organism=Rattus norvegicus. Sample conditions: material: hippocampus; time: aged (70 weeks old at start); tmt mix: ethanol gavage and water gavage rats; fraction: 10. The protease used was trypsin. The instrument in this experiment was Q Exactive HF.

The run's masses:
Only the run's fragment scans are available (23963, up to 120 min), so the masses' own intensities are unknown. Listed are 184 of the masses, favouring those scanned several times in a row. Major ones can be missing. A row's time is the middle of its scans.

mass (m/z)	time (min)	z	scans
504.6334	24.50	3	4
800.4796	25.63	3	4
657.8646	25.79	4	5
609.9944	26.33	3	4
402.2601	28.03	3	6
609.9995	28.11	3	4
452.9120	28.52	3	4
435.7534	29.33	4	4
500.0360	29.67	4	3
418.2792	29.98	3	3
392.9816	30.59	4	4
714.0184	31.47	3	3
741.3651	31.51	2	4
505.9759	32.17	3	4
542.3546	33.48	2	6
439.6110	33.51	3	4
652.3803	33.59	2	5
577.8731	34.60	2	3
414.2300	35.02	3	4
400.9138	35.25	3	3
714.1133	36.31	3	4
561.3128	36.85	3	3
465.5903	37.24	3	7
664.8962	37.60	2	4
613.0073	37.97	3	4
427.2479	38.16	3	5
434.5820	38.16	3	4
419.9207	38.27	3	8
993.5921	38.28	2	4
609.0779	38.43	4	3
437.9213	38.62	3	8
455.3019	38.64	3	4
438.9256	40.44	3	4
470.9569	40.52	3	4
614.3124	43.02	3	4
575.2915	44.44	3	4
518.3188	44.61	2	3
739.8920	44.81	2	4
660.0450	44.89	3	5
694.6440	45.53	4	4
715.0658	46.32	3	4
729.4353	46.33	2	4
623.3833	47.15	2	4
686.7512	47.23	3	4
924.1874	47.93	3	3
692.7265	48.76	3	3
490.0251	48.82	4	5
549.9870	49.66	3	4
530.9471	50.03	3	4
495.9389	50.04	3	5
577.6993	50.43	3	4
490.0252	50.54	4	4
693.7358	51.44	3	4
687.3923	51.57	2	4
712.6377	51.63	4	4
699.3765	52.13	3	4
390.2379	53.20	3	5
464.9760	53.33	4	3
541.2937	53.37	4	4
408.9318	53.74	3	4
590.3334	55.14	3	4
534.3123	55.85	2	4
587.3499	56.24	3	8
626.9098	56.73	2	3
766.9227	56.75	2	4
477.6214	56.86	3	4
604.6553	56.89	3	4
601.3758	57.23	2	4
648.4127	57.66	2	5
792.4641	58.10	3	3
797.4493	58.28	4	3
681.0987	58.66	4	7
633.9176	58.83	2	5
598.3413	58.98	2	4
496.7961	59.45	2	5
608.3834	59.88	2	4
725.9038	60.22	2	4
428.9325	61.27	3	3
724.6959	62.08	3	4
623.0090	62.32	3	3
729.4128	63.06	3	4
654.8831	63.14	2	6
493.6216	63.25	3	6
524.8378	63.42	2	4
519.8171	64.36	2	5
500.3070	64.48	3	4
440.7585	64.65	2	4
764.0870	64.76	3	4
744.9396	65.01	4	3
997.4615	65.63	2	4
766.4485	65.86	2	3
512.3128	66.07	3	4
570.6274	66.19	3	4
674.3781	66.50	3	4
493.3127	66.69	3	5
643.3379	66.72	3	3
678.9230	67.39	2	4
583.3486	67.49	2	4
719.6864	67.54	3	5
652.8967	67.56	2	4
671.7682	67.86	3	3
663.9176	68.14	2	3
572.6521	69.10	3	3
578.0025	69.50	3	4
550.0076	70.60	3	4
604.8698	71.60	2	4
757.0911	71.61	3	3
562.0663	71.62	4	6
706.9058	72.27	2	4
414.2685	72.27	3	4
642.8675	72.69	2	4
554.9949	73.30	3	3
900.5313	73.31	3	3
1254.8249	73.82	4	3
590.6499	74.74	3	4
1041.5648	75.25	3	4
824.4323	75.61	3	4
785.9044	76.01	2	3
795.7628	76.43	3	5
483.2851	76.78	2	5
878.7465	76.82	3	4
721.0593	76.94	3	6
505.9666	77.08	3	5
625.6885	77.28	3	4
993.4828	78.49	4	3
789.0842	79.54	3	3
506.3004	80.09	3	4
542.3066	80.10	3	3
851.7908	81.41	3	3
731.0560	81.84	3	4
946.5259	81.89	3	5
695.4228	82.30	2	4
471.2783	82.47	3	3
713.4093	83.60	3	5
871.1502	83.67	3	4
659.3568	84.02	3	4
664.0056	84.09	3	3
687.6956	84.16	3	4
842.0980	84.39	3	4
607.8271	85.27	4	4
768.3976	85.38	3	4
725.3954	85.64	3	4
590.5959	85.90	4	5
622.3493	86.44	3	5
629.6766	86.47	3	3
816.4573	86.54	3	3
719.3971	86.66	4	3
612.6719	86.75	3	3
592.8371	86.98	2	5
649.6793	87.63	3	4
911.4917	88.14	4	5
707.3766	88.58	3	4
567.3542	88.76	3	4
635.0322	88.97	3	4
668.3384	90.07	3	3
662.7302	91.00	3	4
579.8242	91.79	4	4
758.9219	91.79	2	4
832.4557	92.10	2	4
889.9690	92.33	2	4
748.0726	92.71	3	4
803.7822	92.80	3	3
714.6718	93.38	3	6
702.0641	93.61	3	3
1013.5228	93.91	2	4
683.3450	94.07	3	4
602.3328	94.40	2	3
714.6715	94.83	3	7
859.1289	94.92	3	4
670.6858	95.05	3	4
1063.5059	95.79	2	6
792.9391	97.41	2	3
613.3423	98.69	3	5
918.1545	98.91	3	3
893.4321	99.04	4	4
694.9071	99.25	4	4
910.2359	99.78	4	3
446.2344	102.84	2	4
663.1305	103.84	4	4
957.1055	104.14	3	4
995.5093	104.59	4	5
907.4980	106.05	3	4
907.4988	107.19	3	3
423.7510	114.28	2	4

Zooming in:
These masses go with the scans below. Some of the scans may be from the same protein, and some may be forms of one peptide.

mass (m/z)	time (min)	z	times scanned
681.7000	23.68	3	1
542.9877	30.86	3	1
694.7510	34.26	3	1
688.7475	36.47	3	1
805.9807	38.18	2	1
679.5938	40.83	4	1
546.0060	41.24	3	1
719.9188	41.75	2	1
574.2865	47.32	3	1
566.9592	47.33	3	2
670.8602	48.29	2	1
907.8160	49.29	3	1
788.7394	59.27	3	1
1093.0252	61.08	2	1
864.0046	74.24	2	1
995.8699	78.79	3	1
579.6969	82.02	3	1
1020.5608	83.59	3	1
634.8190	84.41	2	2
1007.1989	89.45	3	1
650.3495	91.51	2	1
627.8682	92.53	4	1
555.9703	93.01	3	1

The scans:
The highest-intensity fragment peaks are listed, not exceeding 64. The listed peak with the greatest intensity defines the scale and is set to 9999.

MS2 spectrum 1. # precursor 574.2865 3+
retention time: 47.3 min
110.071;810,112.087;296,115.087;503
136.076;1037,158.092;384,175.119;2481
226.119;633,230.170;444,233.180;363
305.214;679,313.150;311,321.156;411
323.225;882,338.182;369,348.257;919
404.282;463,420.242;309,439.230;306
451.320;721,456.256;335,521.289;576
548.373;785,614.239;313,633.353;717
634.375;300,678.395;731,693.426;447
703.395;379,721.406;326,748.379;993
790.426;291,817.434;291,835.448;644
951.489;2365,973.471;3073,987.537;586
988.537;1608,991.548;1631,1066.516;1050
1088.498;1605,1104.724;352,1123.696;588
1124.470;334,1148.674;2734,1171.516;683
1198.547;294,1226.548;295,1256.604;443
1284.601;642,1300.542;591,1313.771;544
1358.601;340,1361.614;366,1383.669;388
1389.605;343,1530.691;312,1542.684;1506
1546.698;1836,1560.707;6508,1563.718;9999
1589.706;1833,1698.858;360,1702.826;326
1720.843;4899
Matched peaks: 112.087 -> imm(R-NH3), 136.076 -> imm(Y), 158.092 -> y1-NH3, 175.119 -> y1, 305.214 -> cleaved tag, 321.156 -> y2-NH3, 338.182 -> y2, 404.282 -> b1, 633.353 -> b3, 678.395 -> y5, 748.379 -> b4, 973.471 -> y8, 1088.498 -> y9, 1171.516 -> b8, 1256.604 -> a9, 1284.601 -> b9, 1300.542 -> y11-NH3, 1383.669 -> b10, 1720.843 -> precursor
Proposed sequence: (+304.21)-VNDDGSEQLVYR and a sodium ion in place of a proton (+21.982 Da), position not fixed by the fragments
Confidence in the match: fairly confident, 90%

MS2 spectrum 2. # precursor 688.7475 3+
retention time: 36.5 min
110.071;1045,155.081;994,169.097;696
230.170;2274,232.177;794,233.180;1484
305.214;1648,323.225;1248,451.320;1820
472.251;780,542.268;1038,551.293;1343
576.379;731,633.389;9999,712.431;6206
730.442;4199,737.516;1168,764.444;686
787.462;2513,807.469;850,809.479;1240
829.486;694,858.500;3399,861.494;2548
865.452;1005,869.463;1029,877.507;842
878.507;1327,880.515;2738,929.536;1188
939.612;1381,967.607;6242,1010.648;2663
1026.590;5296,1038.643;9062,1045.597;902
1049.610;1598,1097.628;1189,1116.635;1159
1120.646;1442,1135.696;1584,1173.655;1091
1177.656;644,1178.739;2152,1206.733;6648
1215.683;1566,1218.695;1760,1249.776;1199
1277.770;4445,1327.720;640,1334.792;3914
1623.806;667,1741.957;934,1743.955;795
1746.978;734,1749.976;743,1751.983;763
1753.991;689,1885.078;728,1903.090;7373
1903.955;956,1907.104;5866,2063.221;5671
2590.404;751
Matched peaks: 155.081 -> int GP, 169.097 -> int AP, 305.214 -> cleaved tag, 451.320 -> y1, 633.389 -> y3, 712.431 -> y4-H2O, 730.442 -> y4, 737.516 -> b1, 787.462 -> y5, 858.500 -> y6, 929.536 -> y7, 939.612 -> a3, 967.607 -> b3, 1010.648 -> a4, 1026.590 -> y8, 1038.643 -> b4, 1097.628 -> y9, 1135.696 -> b5, 1178.739 -> a6, 1206.733 -> b6, 1249.776 -> a7, 1277.770 -> b7, 1327.720 -> y11, 1334.792 -> b8
Proposed sequence: (+304.21)-K(+304.21)TEAPAAGPE(-18.01)AK(+304.21)
Confidence in the match: fairly confident, 85%

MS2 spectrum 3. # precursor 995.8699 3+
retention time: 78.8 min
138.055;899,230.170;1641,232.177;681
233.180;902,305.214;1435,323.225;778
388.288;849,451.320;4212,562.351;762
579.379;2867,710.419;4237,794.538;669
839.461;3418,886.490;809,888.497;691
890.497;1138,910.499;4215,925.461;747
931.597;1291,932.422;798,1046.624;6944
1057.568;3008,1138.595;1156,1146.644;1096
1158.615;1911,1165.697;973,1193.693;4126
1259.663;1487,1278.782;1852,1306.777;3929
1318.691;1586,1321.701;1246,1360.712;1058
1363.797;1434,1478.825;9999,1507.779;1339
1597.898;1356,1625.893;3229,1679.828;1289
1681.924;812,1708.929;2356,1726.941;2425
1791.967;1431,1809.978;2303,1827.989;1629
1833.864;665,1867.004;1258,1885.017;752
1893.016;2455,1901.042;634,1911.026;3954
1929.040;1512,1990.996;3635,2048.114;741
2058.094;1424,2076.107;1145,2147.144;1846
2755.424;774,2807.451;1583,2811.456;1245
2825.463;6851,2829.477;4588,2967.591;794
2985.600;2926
Matched peaks: 305.214 -> cleaved tag, 451.320 -> y1, 562.351 -> y2-NH3, 579.379 -> y2, 710.419 -> y3, 794.538 -> b2, 839.461 -> y4, 910.499 -> y5, 931.597 -> b3, 1046.624 -> b4, 1057.568 -> y6, 1138.595 -> b15++, 1158.615 -> y7, 1165.697 -> a5, 1193.693 -> b5, 1259.663 -> y8, 1278.782 -> a6, 1306.777 -> b6, 1360.712 -> y9, 1363.797 -> b7, 1478.825 -> b8, 1507.779 -> y10, 1597.898 -> a9, 1625.893 -> b9, 1679.828 -> y12, 1708.929 -> b10-H2O, 1726.941 -> b10, 1809.978 -> b11-H2O, 1827.989 -> b11, 1901.042 -> a12, 1911.026 -> b12-H2O, 1929.040 -> b12, 2048.114 -> a13, 2058.094 -> b13-H2O, 2076.107 -> b13, 2147.144 -> b14, 2985.600 -> precursor
Proposed sequence: (+304.21)-GK(+304.21)HDFIGDFTTTFAEMQK(+304.21)
Confidence in the match: confident, 99%

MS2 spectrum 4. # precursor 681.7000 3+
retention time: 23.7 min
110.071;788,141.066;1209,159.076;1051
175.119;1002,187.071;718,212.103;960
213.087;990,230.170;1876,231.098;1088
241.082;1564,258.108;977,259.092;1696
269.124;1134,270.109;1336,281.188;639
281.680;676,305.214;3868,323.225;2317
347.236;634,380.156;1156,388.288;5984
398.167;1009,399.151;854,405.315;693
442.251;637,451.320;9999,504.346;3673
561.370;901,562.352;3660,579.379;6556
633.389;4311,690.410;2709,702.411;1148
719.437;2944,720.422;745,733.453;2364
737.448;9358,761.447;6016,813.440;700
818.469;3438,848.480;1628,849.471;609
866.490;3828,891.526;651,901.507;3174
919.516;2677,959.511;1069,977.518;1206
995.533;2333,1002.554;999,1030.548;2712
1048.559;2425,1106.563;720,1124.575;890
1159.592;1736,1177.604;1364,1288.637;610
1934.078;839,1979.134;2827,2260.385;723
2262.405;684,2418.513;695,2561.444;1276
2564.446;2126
Matched peaks: 141.066 -> int GT-H2O, 159.076 -> int GT, 187.071 -> int EG, 213.087 -> int TE-H2O, 231.098 -> int TE, 241.082 -> int EE-H2O, 258.108 -> int AEG, 259.092 -> int EE, 281.680 -> y2-NH3++, 305.214 -> cleaved tag, 405.315 -> a1, 451.320 -> y1, 504.346 -> b2, 561.370 -> y2-H2O, 562.352 -> y2-NH3, 579.379 -> y2, 633.389 -> b3, 690.410 -> b4, 719.437 -> y4-H2O, 720.422 -> y4-NH3, 733.453 -> a5, 737.448 -> y4, 761.447 -> b5, 818.469 -> b6, 848.480 -> y5-H2O, 849.471 -> y5-NH3, 866.490 -> y5, 891.526 -> a7, 901.507 -> b7-H2O, 919.516 -> b7, 977.518 -> y6-H2O, 995.533 -> y6, 1030.548 -> b8-H2O, 1048.559 -> b8, 1106.563 -> y7-H2O, 1124.575 -> y7, 1159.592 -> b9-H2O, 1177.604 -> b9, 1288.637 -> b10-H2O
Proposed sequence: K(+304.21)AEGAGTEEEGTQK(+304.21)
Confidence in the match: confident, 98%

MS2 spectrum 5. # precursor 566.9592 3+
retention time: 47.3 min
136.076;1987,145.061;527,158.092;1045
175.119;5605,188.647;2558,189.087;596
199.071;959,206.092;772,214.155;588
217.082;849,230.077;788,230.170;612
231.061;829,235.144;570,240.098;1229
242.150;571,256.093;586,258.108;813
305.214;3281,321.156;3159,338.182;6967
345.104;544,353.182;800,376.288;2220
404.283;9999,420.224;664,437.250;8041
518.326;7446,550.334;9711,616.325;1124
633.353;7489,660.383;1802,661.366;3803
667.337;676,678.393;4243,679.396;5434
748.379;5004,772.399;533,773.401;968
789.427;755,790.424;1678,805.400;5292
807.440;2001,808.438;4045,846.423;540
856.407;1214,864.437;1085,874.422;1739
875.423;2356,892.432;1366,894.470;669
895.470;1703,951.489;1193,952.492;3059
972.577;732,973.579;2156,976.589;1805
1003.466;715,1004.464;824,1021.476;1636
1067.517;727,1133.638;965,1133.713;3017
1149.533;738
Against scan 1, this peptide measures about 21.98 Da lighter. The peaks in common include that scan's b1, b3, b4, y1, y2 and y5. Moved by the same mass: that scan's b8 to 1149.533, y8 to 951.489.
Matched peaks: 136.076 -> imm(Y), 145.061 -> int GS, 158.092 -> y1-NH3, 175.119 -> y1, 189.087 -> int SE-CO, 199.071 -> int SE-H2O, 214.155 -> int QL-CO, 217.082 -> int SE, 230.077 -> int ND, 231.061 -> int DD, 240.098 -> int EQ-H2O, 242.150 -> int QL, 258.108 -> int EQ, 305.214 -> cleaved tag, 321.156 -> y2-NH3, 338.182 -> y2, 345.104 -> int NDD, 376.288 -> a1, 404.283 -> b1, 420.224 -> y3-NH3, 437.250 -> y3, 518.326 -> b2, 550.334 -> y4, 616.325 -> b3-NH3, 633.353 -> b3, 661.366 -> y5-NH3, 678.393 -> y5, 748.379 -> b4, 789.427 -> y6-H2O, 805.400 -> b5, 807.440 -> y6, 864.437 -> a6, 874.422 -> b6-H2O, 892.432 -> b6, 894.470 -> y7, 951.489 -> y8, 1003.466 -> b7-H2O, 1004.464 -> b7-H2O isotope, 1021.476 -> b7, 1149.533 -> b8
Proposed sequence: (+304.21)-VNDDGSEQLVYR
Confidence in the match: confident, 99%

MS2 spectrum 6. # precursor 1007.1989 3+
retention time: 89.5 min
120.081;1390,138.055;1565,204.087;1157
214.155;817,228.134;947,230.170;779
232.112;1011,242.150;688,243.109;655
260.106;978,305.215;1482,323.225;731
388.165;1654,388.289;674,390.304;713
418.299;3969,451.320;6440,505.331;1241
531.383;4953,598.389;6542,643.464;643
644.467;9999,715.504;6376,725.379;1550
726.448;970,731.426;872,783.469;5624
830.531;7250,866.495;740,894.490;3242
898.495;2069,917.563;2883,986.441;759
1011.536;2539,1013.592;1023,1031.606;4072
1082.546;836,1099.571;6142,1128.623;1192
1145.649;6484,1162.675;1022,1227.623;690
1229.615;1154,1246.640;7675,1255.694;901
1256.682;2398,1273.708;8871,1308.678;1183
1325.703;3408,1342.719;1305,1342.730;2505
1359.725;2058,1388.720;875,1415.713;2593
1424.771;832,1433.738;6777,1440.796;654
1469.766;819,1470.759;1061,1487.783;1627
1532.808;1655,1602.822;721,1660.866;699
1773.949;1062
Matched peaks: 120.081 -> imm(F), 214.155 -> int QI-CO, 228.134 -> int VQ, 232.112 -> int C(+57.02)V-CO, 242.150 -> int QI, 243.109 -> int NQ, 260.106 -> int C(+57.02)V, 305.215 -> cleaved tag, 388.165 -> int QC(+57.02)V, 390.304 -> a1, 418.299 -> b1, 451.320 -> y1, 531.383 -> b2, 598.389 -> y2, 644.467 -> b3, 715.504 -> b4, 726.448 -> y3, 783.469 -> y4, 830.531 -> b5, 898.495 -> y5, 917.563 -> b6, 1013.592 -> b7-H2O, 1031.606 -> b7, 1082.546 -> y7-NH3, 1099.571 -> y7, 1128.623 -> b8-NH3, 1145.649 -> b8, 1229.615 -> y8-NH3, 1246.640 -> y8, 1255.694 -> b9-H2O, 1256.682 -> b9-NH3, 1273.708 -> b9, 1359.725 -> y9, 1433.738 -> b10, 1469.766 -> y10-H2O, 1470.759 -> y10-NH3, 1487.783 -> y10, 1532.808 -> b11, 1660.866 -> b12, 1773.949 -> b13
Proposed sequence: (+304.21)-ILIADSNNQC(+57.02)VQIFSNDGQFK(+304.21)
Confidence in the match: confident, 99%

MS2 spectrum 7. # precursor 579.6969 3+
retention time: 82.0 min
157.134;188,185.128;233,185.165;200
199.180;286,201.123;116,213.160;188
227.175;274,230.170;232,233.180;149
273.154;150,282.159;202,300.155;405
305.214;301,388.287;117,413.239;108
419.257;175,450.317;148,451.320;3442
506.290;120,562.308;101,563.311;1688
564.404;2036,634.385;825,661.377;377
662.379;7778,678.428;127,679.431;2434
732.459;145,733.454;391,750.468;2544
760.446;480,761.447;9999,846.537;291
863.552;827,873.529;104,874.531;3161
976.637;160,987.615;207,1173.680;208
Matched peaks: 157.134 -> int LA-CO, 185.128 -> int LA, 185.165 -> int VI-CO, 199.180 -> int IL-CO, 213.160 -> int VI, 227.175 -> int IL, 300.155 -> int LAD, 305.214 -> cleaved tag, 413.239 -> int ILAD, 419.257 -> b1, 451.320 -> y1, 506.290 -> b2, 563.311 -> b3, 564.404 -> y2, 634.385 -> a4, 662.379 -> b4, 679.431 -> y3, 732.459 -> y4-H2O, 733.454 -> a5, 750.468 -> y4, 761.447 -> b5, 846.537 -> a6, 863.552 -> y5, 874.531 -> b6, 976.637 -> y6, 987.615 -> b7, 1173.680 -> b9
Proposed sequence: (+304.21)-NSGVVILADLK(+304.21)
Confidence in the match: confident, 99%

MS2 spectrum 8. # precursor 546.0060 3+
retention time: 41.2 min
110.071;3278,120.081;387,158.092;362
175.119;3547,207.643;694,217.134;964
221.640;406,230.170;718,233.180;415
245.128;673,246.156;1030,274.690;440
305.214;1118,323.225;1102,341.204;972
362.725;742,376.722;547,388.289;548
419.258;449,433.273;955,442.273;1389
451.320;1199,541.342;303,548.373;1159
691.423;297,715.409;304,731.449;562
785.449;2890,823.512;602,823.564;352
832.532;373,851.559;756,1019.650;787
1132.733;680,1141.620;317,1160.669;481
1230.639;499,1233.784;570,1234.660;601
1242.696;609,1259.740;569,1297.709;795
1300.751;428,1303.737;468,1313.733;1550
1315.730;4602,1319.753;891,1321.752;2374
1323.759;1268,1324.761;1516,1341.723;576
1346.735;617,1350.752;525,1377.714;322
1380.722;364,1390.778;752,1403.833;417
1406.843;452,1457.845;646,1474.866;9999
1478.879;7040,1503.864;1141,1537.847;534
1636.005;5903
Matched peaks: 158.092 -> y1-NH3, 175.119 -> y1, 305.214 -> cleaved tag, 419.258 -> b1, 731.449 -> b8++, 785.449 -> y7, 823.564 -> a2, 851.559 -> b2, 1019.650 -> b4, 1132.733 -> b5, 1233.784 -> b6, 1636.005 -> precursor
Proposed sequence: (+304.21)-NK(+304.21)PAITIDR
Confidence in the match: fairly confident, 90%

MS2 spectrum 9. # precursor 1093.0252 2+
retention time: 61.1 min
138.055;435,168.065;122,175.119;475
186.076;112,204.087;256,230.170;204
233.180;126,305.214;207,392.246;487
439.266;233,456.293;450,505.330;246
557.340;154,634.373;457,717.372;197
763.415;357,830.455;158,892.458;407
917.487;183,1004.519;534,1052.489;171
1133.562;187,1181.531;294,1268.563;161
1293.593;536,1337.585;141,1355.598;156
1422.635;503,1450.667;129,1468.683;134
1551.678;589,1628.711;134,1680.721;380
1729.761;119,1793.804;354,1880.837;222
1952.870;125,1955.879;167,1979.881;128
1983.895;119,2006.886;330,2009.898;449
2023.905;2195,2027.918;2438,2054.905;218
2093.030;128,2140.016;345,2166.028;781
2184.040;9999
Matched peaks: 175.119 -> y1, 305.214 -> cleaved tag, 392.246 -> b1, 439.266 -> y4-NH3, 456.293 -> y4, 505.330 -> b2, 557.340 -> y5, 634.373 -> b3, 717.372 -> y6, 763.415 -> b4, 830.455 -> y7, 892.458 -> b5, 917.487 -> y8, 1004.519 -> y9, 1052.489 -> b6, 1133.562 -> y10, 1181.531 -> b7, 1268.563 -> b8, 1293.593 -> y11, 1337.585 -> b9-H2O, 1355.598 -> b9, 1422.635 -> y12, 1450.667 -> b10-H2O, 1468.683 -> b10, 1551.678 -> y13, 1628.711 -> b11, 1680.721 -> y14, 1729.761 -> b12, 1793.804 -> y15
Proposed sequence: (+304.21)-SLEEEC(+57.02)ESSLC(+57.02)TPALR
Confidence in the match: confident, 99%

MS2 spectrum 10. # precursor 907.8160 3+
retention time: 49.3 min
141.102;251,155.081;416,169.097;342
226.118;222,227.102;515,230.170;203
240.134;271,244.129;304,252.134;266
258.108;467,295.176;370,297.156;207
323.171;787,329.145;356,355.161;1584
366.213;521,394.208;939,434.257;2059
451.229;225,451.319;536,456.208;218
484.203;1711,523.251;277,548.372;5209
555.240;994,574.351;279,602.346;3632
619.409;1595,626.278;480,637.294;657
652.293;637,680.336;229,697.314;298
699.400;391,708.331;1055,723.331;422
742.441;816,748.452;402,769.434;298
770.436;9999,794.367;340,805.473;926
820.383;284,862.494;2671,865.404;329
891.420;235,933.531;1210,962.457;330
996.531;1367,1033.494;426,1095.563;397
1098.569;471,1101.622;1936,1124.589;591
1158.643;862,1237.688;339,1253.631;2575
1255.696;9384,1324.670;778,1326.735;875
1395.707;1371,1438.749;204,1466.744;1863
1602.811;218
Matched peaks: 141.102 -> int PA-CO, 155.081 -> int PG, 169.097 -> int PA, 226.118 -> int APG, 227.102 -> int PE, 240.134 -> int APA, 252.134 -> int PGP, 258.108 -> int EQ, 297.156 -> int AAPG, 323.171 -> int APGP, 329.145 -> int QEA, 355.161 -> int PEQ, 366.213 -> y4-NH3++, 394.208 -> int PGPAA, 434.257 -> b1, 451.229 -> int PGPAAG, 451.319 -> y1, 484.203 -> int PEQE, 523.251 -> int PAPEQ, 548.372 -> y2, 555.240 -> int PEQEA, 574.351 -> a3, 602.346 -> b3, 619.409 -> y3, 626.278 -> int PEQEAA, 652.293 -> int PAPEQE, 699.400 -> b4, 742.441 -> a5, 748.452 -> y4, 770.436 -> b5, 805.473 -> y5, 862.494 -> y6, 933.531 -> y7, 996.531 -> b7, 1101.622 -> y9, 1124.589 -> b8, 1158.643 -> y10, 1237.688 -> y11-H2O, 1253.631 -> b9, 1255.696 -> y11, 1324.670 -> b10, 1326.735 -> y12, 1395.707 -> b11, 1438.749 -> a12, 1466.744 -> b12, 1602.811 -> b14-H2O
Proposed sequence: (+304.21)-EPAPAPEQEAAAPGPAAGGEAPK(+304.21)
Confidence in the match: confident, 99%

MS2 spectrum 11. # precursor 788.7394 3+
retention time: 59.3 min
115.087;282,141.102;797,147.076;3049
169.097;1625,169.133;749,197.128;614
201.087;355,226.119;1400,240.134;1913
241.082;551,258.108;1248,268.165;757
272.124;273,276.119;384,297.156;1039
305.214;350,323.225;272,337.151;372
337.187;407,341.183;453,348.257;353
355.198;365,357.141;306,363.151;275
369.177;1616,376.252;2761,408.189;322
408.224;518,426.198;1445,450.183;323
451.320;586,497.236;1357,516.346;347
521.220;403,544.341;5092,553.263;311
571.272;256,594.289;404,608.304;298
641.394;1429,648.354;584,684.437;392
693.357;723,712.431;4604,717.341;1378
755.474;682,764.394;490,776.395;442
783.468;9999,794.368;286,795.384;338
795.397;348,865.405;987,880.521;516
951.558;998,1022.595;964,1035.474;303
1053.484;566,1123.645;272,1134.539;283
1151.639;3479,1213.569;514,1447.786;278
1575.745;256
Matched peaks: 141.102 -> int PA-CO, 147.076 -> y1, 169.097 -> int PA, 169.133 -> int PV-CO, 197.128 -> int PV, 201.087 -> int AE, 226.119 -> int PQ, 240.134 -> int APA, 258.108 -> y2-H2O, 268.165 -> int APV, 272.124 -> int AAE, 276.119 -> y2, 297.156 -> int PQA, 305.214 -> cleaved tag, 337.187 -> int PAPA, 348.257 -> a1, 355.198 -> int PVAS, 363.151 -> y3, 369.177 -> int PAAE, 376.252 -> b1, 408.224 -> int PAPAA, 426.198 -> int AEPQ, 450.183 -> y4, 497.236 -> int PQAEA, 516.346 -> a3, 521.220 -> y5, 544.341 -> b3, 571.272 -> int PVASSE, 594.289 -> int PAAEPQ, 641.394 -> b4, 684.437 -> a5, 712.431 -> b5, 717.341 -> y7, 755.474 -> a6, 783.468 -> b6, 880.521 -> b7, 951.558 -> b8, 1022.595 -> b9, 1123.645 -> a10, 1151.639 -> b10, 1213.569 -> y12, 1447.786 -> b13
Proposed sequence: (+304.21)-APAPAAPAAEPQAEAPVASSEQ
Confidence in the match: confident, 99%

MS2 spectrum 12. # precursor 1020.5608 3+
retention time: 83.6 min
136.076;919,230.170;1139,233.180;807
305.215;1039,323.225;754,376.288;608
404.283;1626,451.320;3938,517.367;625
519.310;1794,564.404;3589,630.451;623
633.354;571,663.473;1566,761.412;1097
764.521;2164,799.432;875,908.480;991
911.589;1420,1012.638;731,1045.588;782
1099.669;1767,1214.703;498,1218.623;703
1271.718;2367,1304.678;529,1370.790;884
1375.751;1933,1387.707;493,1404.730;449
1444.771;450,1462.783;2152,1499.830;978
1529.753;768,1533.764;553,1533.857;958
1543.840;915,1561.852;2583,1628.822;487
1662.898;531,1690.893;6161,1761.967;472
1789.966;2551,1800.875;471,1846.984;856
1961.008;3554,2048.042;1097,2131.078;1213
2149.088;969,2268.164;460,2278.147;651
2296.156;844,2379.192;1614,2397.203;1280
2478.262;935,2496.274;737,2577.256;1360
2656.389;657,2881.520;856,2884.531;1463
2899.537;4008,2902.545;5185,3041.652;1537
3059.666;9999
Matched peaks: none made
Proposed sequence: unknown

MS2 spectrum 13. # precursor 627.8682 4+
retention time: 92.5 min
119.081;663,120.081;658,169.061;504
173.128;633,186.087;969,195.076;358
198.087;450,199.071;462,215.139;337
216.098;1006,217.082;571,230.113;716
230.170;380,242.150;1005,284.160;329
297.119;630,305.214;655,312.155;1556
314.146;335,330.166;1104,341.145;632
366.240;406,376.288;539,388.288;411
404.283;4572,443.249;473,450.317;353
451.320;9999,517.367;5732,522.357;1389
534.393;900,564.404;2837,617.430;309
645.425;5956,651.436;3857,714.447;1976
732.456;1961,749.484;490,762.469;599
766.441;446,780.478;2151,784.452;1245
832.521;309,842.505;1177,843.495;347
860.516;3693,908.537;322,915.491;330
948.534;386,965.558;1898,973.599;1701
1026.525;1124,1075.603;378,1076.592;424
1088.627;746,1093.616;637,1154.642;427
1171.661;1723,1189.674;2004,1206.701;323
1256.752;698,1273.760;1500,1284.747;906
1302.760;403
Matched peaks: 186.087 -> int QG, 198.087 -> int QS-H2O, 199.071 -> int DT-H2O, 215.139 -> int TL, 216.098 -> int QS, 217.082 -> int DT, 242.150 -> int LQ, 305.214 -> cleaved tag, 312.155 -> int LDT-H2O, 314.146 -> int QGQ, 330.166 -> int LDT, 376.288 -> a1, 404.283 -> b1, 443.249 -> int LDTL, 451.320 -> y1, 517.367 -> b2, 564.404 -> y2, 617.430 -> a3, 645.425 -> b3, 651.436 -> y3, 714.447 -> b4-H2O, 732.456 -> b4, 762.469 -> y4-H2O, 780.478 -> y4, 832.521 -> a5, 842.505 -> b5-H2O, 843.495 -> b5-NH3, 860.516 -> b5, 908.537 -> y5, 948.534 -> y6-NH3, 965.558 -> y6, 973.599 -> b6, 1075.603 -> y7-H2O, 1076.592 -> y7-NH3, 1088.627 -> b7, 1093.616 -> y7, 1171.661 -> b8-H2O, 1189.674 -> b8, 1206.701 -> y8, 1284.747 -> b9-H2O, 1302.760 -> b9
Proposed sequence: (+304.21)-VLQSQLDTLLQGQESIK(+304.21)
Confidence in the match: confident, 99%

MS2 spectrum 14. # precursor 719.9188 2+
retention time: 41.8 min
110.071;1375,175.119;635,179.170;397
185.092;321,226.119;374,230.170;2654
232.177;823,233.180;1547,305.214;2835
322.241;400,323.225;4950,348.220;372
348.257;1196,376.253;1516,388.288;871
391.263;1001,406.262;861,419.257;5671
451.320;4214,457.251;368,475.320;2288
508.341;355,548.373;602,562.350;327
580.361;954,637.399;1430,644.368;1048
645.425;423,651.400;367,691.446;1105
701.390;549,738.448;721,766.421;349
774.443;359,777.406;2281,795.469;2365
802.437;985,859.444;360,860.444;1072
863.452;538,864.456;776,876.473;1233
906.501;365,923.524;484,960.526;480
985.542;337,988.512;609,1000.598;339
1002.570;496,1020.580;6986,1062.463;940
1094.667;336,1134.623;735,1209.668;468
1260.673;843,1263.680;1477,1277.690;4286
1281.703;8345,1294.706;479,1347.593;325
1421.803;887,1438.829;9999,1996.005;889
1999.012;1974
Matched peaks: 305.214 -> cleaved tag, 391.263 -> a1, 419.257 -> b1, 451.320 -> y1, 637.399 -> y2, 644.368 -> b3, 701.390 -> b4, 738.448 -> y3, 774.443 -> a5, 795.469 -> y4, 802.437 -> b5, 906.501 -> y5-NH3, 923.524 -> y5, 960.526 -> a6, 988.512 -> b6, 1002.570 -> y6-H2O, 1020.580 -> y6, 1438.829 -> precursor
Proposed sequence: (+304.21)-NPQGTWK(+304.21)
Confidence in the match: confident, 99%

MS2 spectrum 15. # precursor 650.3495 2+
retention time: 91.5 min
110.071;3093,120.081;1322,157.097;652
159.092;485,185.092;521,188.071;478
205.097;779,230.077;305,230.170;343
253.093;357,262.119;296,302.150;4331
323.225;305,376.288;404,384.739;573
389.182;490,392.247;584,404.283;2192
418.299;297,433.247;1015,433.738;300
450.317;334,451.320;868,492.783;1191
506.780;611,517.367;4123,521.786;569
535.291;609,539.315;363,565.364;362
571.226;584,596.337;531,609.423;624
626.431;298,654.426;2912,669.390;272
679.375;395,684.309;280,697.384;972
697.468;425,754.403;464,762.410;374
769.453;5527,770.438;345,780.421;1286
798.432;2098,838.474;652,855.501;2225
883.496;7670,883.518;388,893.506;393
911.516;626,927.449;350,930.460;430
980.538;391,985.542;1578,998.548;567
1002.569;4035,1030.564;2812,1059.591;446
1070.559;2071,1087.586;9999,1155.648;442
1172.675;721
Matched peaks: 120.081 -> imm(F), 159.092 -> imm(W), 205.097 -> y1, 302.150 -> y2, 389.182 -> y3, 392.247 -> b1, 539.315 -> b2, 596.337 -> b3, 669.390 -> a4, 679.375 -> b4-H2O, 697.384 -> b4, 770.438 -> a5, 780.421 -> b5-H2O, 798.432 -> b5, 883.518 -> a6, 893.506 -> b6-H2O, 911.516 -> b6, 980.538 -> b7-H2O, 998.548 -> b7
Proposed sequence: (+304.21)-SFGTTISPW
Confidence in the match: confident, 99%

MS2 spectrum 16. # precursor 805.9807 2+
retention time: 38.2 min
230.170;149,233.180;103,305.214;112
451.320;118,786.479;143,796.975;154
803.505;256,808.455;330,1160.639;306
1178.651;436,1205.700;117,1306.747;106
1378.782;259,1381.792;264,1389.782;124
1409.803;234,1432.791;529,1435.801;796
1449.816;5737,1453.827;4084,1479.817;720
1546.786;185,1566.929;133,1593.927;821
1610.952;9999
Matched peaks: 305.214 -> cleaved tag, 451.320 -> y1, 786.479 -> b5-NH3, 796.975 -> precursor-H2O++, 803.505 -> b5, 808.455 -> y4, 1160.639 -> b8, 1205.700 -> y8, 1610.952 -> precursor
Proposed sequence: (+304.21)-TAGLRPMEK(+304.21)
Confidence in the match: fairly confident, 90%

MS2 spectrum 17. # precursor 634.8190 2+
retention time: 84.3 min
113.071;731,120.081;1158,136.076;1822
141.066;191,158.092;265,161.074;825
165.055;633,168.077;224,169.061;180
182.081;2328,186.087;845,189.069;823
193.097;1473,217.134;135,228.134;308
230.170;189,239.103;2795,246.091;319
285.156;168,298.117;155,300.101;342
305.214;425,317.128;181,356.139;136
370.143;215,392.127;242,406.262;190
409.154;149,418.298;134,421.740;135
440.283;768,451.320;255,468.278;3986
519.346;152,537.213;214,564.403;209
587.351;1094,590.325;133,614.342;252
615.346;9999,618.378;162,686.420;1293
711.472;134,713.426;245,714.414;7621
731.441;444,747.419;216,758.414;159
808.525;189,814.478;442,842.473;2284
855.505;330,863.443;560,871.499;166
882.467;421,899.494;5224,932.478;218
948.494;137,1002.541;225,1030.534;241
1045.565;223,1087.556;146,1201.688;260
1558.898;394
Matched peaks: 120.081 -> imm(F), 136.076 -> imm(Y), 158.092 -> int QG-CO, 161.074 -> int GM-CO, 182.081 -> y1, 186.087 -> int QG, 189.069 -> int GM, 228.134 -> int VQ, 239.103 -> y2, 246.091 -> int GMG, 285.156 -> int VQG, 305.214 -> cleaved tag, 317.128 -> int QGM, 370.143 -> y3, 409.154 -> y4-H2O, 440.283 -> a1, 468.278 -> b1, 587.351 -> a2, 615.346 -> b2, 686.420 -> a3, 714.414 -> b3, 814.478 -> a4, 842.473 -> b4, 871.499 -> a5, 882.467 -> b5-NH3, 899.494 -> b5, 1002.541 -> a6, 1030.534 -> b6, 1087.556 -> b7
Proposed sequence: (+304.21)-YFVQGMGY
Confidence in the match: confident, 99%

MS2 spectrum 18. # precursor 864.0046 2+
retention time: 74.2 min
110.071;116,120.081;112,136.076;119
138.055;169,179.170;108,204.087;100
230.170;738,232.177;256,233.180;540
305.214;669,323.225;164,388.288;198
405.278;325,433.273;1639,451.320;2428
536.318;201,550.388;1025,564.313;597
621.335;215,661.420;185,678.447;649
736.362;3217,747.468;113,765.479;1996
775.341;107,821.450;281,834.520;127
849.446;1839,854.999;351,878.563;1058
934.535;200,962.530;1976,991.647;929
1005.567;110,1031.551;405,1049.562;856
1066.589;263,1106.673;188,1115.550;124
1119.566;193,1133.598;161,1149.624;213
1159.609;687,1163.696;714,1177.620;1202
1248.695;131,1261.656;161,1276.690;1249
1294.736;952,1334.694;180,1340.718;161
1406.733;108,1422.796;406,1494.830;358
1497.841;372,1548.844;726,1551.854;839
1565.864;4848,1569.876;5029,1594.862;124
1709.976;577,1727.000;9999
Matched peaks: 305.214 -> cleaved tag, 405.278 -> a1, 433.273 -> b1, 451.320 -> y1, 536.318 -> a2, 550.388 -> y2, 564.313 -> b2, 621.335 -> b3, 661.420 -> y3-NH3, 678.447 -> y3, 736.362 -> b4, 747.468 -> y4-H2O, 765.479 -> y4, 821.450 -> a5, 849.446 -> b5, 854.999 -> precursor-H2O++, 878.563 -> y5, 934.535 -> a6, 962.530 -> b6, 991.647 -> y6, 1031.551 -> b7-H2O, 1049.562 -> b7, 1106.673 -> y7, 1149.624 -> a8, 1159.609 -> b8-H2O, 1163.696 -> y8, 1177.620 -> b8, 1248.695 -> a9, 1276.690 -> b9, 1294.736 -> y9, 1727.000 -> precursor
Proposed sequence: (+304.21)-QMGDILSQVK(+304.21)
Confidence in the match: confident, 99%

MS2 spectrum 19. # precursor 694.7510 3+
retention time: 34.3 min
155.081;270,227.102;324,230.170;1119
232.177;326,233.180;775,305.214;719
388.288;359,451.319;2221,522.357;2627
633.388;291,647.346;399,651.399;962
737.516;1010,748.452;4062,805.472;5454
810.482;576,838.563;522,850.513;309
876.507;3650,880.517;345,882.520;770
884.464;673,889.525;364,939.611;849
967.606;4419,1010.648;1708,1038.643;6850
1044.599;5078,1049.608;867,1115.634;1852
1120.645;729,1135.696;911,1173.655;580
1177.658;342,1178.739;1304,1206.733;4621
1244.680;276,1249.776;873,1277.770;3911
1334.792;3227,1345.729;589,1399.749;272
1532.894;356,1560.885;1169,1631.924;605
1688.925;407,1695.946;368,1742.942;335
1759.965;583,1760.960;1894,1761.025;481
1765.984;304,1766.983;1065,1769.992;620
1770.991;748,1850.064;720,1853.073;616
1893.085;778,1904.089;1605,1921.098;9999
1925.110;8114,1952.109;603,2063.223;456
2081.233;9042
Against scan 2, the neutral mass is about 18.01 Da heavier. Recurring here: scan 2's b1, b3, b4, b5, b6, b7, b8 and y1. Shifted by that mass: scan 2's y3 to 651.399, y4 to 748.452, y5 to 805.472, y6 to 876.507, y8 to 1044.599.
Matched peaks: 155.081 -> int GP, 227.102 -> int PE, 305.214 -> cleaved tag, 451.319 -> y1, 522.357 -> y2, 633.388 -> y3-H2O, 651.399 -> y3, 737.516 -> b1, 748.452 -> y4, 805.472 -> y5, 838.563 -> b2, 876.507 -> y6, 939.611 -> a3, 967.606 -> b3, 1010.648 -> a4, 1038.643 -> b4, 1044.599 -> y8, 1115.634 -> y9, 1135.696 -> b5, 1178.739 -> a6, 1206.733 -> b6, 1244.680 -> y10, 1249.776 -> a7, 1277.770 -> b7, 1334.792 -> b8, 1345.729 -> y11, 1532.894 -> a10, 1560.885 -> b10, 1631.924 -> b11
Proposed sequence: (+304.21)-K(+304.21)TEAPAAGPEAK(+304.21)
Confidence in the match: confident, 99%

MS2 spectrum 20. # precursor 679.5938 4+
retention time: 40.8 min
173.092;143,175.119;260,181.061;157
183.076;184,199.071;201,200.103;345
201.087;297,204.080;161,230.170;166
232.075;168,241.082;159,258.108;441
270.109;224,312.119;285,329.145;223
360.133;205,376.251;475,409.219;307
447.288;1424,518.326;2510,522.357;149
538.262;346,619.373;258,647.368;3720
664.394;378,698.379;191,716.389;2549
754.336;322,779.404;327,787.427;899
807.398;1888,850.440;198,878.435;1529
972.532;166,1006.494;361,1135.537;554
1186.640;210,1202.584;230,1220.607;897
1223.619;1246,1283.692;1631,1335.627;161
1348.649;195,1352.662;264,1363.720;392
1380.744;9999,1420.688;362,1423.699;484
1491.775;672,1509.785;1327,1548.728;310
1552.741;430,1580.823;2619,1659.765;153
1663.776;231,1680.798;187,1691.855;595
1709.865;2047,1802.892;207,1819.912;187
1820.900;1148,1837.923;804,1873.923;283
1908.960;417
Matched peaks: 173.092 -> int AE-CO, 175.119 -> y1, 183.076 -> int AE-H2O, 200.103 -> int AQ, 201.087 -> int AE, 204.080 -> int C(+57.02)A-CO, 232.075 -> int C(+57.02)A, 258.108 -> int QE, 329.145 -> int AQE, 360.133 -> int C(+57.02)AQ, 376.251 -> b1, 409.219 -> y3, 447.288 -> b2, 518.326 -> b3, 538.262 -> y4, 619.373 -> a4, 647.368 -> b4, 754.336 -> y6, 779.404 -> a5, 807.398 -> b5, 850.440 -> a6, 878.435 -> b6, 972.532 -> int PPK(+304.21)SEE, 1006.494 -> b7, 1135.537 -> b8, 1186.640 -> y7, 1283.692 -> y8, 1335.627 -> b10, 1363.720 -> y9-NH3, 1380.744 -> y9, 1491.775 -> y10-H2O, 1509.785 -> y10, 1580.823 -> y11, 1691.855 -> y12-H2O, 1709.865 -> y12, 1819.912 -> y13-H2O, 1820.900 -> y13-NH3, 1837.923 -> y13, 1908.960 -> y14
Proposed sequence: (+304.21)-AAAEC(+57.02)AQEAEPPK(+304.21)SEESFR
Confidence in the match: confident, 99%

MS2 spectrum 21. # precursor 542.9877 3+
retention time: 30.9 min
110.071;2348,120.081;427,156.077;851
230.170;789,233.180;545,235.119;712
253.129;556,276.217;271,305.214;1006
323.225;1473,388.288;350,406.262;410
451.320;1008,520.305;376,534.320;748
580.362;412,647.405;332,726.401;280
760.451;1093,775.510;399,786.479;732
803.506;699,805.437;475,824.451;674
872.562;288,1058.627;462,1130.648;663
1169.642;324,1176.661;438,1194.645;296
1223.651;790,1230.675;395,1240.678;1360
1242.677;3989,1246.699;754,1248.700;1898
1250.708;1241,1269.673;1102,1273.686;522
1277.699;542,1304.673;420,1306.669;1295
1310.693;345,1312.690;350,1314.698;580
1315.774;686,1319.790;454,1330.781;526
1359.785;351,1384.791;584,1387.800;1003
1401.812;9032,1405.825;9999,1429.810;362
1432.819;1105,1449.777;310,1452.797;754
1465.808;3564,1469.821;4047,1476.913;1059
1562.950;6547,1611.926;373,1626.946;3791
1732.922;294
Against scan 16, this peptide measures about 15.99 Da heavier. Recurring here: that scan's b5 and y1. Moved by the same mass: scan 16's y4 to 824.451.
Matched peaks: 305.214 -> cleaved tag, 406.262 -> b1, 451.320 -> y1, 534.320 -> b3, 580.362 -> y2, 647.405 -> b4, 760.451 -> y4-CH4SO, 775.510 -> a5, 786.479 -> b5-NH3, 803.506 -> b5, 824.451 -> y4, 1626.946 -> precursor
Proposed sequence: (+304.21)-TAGLRPM(+15.99)EK(+304.21)
Confidence in the match: fairly confident, 90%

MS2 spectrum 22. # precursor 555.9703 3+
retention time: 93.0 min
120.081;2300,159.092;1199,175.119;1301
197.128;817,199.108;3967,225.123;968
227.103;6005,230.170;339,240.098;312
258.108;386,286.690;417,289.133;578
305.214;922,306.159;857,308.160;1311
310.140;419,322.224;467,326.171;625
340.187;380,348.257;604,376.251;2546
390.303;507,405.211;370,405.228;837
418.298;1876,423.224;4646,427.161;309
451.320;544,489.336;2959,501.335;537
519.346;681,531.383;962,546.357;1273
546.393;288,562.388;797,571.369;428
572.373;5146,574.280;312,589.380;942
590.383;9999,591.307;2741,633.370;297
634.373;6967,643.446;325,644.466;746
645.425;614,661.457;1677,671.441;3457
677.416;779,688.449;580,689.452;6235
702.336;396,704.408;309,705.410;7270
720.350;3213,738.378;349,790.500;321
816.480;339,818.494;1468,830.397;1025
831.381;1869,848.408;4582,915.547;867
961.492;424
Matched peaks: 159.092 -> imm(W), 175.119 -> y1, 289.133 -> y2-NH3, 305.214 -> cleaved tag, 306.159 -> y2, 390.303 -> a1, 405.228 -> y3, 418.298 -> b1, 501.335 -> b2-H2O, 519.346 -> b2, 574.280 -> y9++, 591.307 -> y4, 634.373 -> b3, 677.416 -> a4, 702.336 -> y5-H2O, 705.410 -> b4, 720.350 -> y5, 790.500 -> a5, 818.494 -> b5, 830.397 -> y6-H2O, 831.381 -> y6-NH3, 848.408 -> y6, 961.492 -> y7
Proposed sequence: (+304.21)-ITDAIQEWVMR
Confidence in the match: confident, 99%

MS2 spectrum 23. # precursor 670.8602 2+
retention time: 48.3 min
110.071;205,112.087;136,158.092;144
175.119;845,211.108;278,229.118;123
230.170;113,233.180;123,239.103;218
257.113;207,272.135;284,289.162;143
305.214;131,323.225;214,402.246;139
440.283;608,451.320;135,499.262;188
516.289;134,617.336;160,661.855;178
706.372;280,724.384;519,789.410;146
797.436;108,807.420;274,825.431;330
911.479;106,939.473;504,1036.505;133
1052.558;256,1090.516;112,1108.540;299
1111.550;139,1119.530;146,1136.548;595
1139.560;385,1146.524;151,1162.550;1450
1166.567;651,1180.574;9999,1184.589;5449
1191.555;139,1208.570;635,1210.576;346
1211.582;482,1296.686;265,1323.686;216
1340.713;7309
Matched peaks: 112.087 -> imm(R-NH3), 158.092 -> y1-NH3, 175.119 -> y1, 272.135 -> y2-NH3, 289.162 -> y2, 305.214 -> cleaved tag, 402.246 -> y3, 499.262 -> y4-H2O, 661.855 -> precursor-H2O++, 807.420 -> b4-NH3, 911.479 -> a5, 939.473 -> b5, 1052.558 -> b6, 1340.713 -> precursor
Proposed sequence: (+304.21)-DIYQDLNR
Confidence in the match: tentative, 45%

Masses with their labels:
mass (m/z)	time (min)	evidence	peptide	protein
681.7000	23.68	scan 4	K(+304.21)AEGAGTEEEGTQK(+304.21)	Basp1
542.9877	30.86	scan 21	(+304.21)-TAGLRPM(+15.99)EK(+304.21)	Nmt1
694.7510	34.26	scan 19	(+304.21)-K(+304.21)TEAPAAGPEAK(+304.21)	Basp1
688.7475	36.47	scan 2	(+304.21)-K(+304.21)TEAPAAGPE(-18.01)AK(+304.21)	Basp1
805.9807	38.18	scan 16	(+304.21)-TAGLRPMEK(+304.21)	Nmt1
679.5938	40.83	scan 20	(+304.21)-AAAEC(+57.02)AQEAEPPK(+304.21)SEESFR	Unc13a
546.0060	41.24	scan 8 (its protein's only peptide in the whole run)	(+304.21)-NK(+304.21)PAITIDR	Grip2 (rests on one peptide)
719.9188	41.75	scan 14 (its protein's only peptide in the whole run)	(+304.21)-NPQGTWK(+304.21)	Aox1 (rests on one peptide)
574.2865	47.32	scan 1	(+304.21)-VNDDGSEQLVYR with a sodium ion in place of a proton (+21.982 Da) (unlocalised)	Cpne7
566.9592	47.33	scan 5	(+304.21)-VNDDGSEQLVYR	Cpne7
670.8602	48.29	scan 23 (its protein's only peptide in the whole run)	(+304.21)-DIYQDLNR (only a guess)	Msh2, if the peptide is right (rests on one peptide)
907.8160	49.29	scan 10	(+304.21)-EPAPAPEQEAAAPGPAAGGEAPK(+304.21)	Basp1
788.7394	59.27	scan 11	(+304.21)-APAPAAPAAEPQAEAPVASSEQ	Basp1
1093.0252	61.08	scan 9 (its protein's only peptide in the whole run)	(+304.21)-SLEEEC(+57.02)ESSLC(+57.02)TPALR	Ppp1r21 (rests on one peptide)
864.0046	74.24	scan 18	(+304.21)-QMGDILSQVK(+304.21)	Unc13a
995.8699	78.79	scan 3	(+304.21)-GK(+304.21)HDFIGDFTTTFAEMQK(+304.21)	Cpne7
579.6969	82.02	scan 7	(+304.21)-NSGVVILADLK(+304.21)	Cpne7
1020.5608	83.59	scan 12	unknown	-
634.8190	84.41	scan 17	(+304.21)-YFVQGMGY	Ndrg2 (or a close relative)
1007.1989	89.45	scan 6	(+304.21)-ILIADSNNQC(+57.02)VQIFSNDGQFK(+304.21)	Trim2
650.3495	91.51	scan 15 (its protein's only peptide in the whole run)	(+304.21)-SFGTTISPW	Fah (rests on one peptide)
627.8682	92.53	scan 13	(+304.21)-VLQSQLDTLLQGQESIK(+304.21)	Trim2
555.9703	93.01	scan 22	(+304.21)-ITDAIQEWVMR	Ctps1

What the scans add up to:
- Scans 1, 3, 5 and 7: 3 peptides of Copine-7 (Cpne7, H1UBN0). These scans cover residues 182-193, 235-252 and 277-287 of its 556 residues.
- Scans 2, 4, 10, 11 and 19: 4 peptides of Brain acid soluble protein 1 (Basp1, Q05175). These scans cover residues 25-38, 100-122, 146-157 and 193-214 of its 220 residues.
- Scans 6 and 13: 2 peptides of Tripartite motif-containing protein 2 (Trim2, D3ZQG6). These scans cover residues 236-252 and 500-520 of its 744 residues.
- Scans 18 and 20: 2 peptides of Protein unc-13 homolog A (Unc13a, Q62768). These scans cover residues 425-443 and 1331-1340 of its 1735 residues.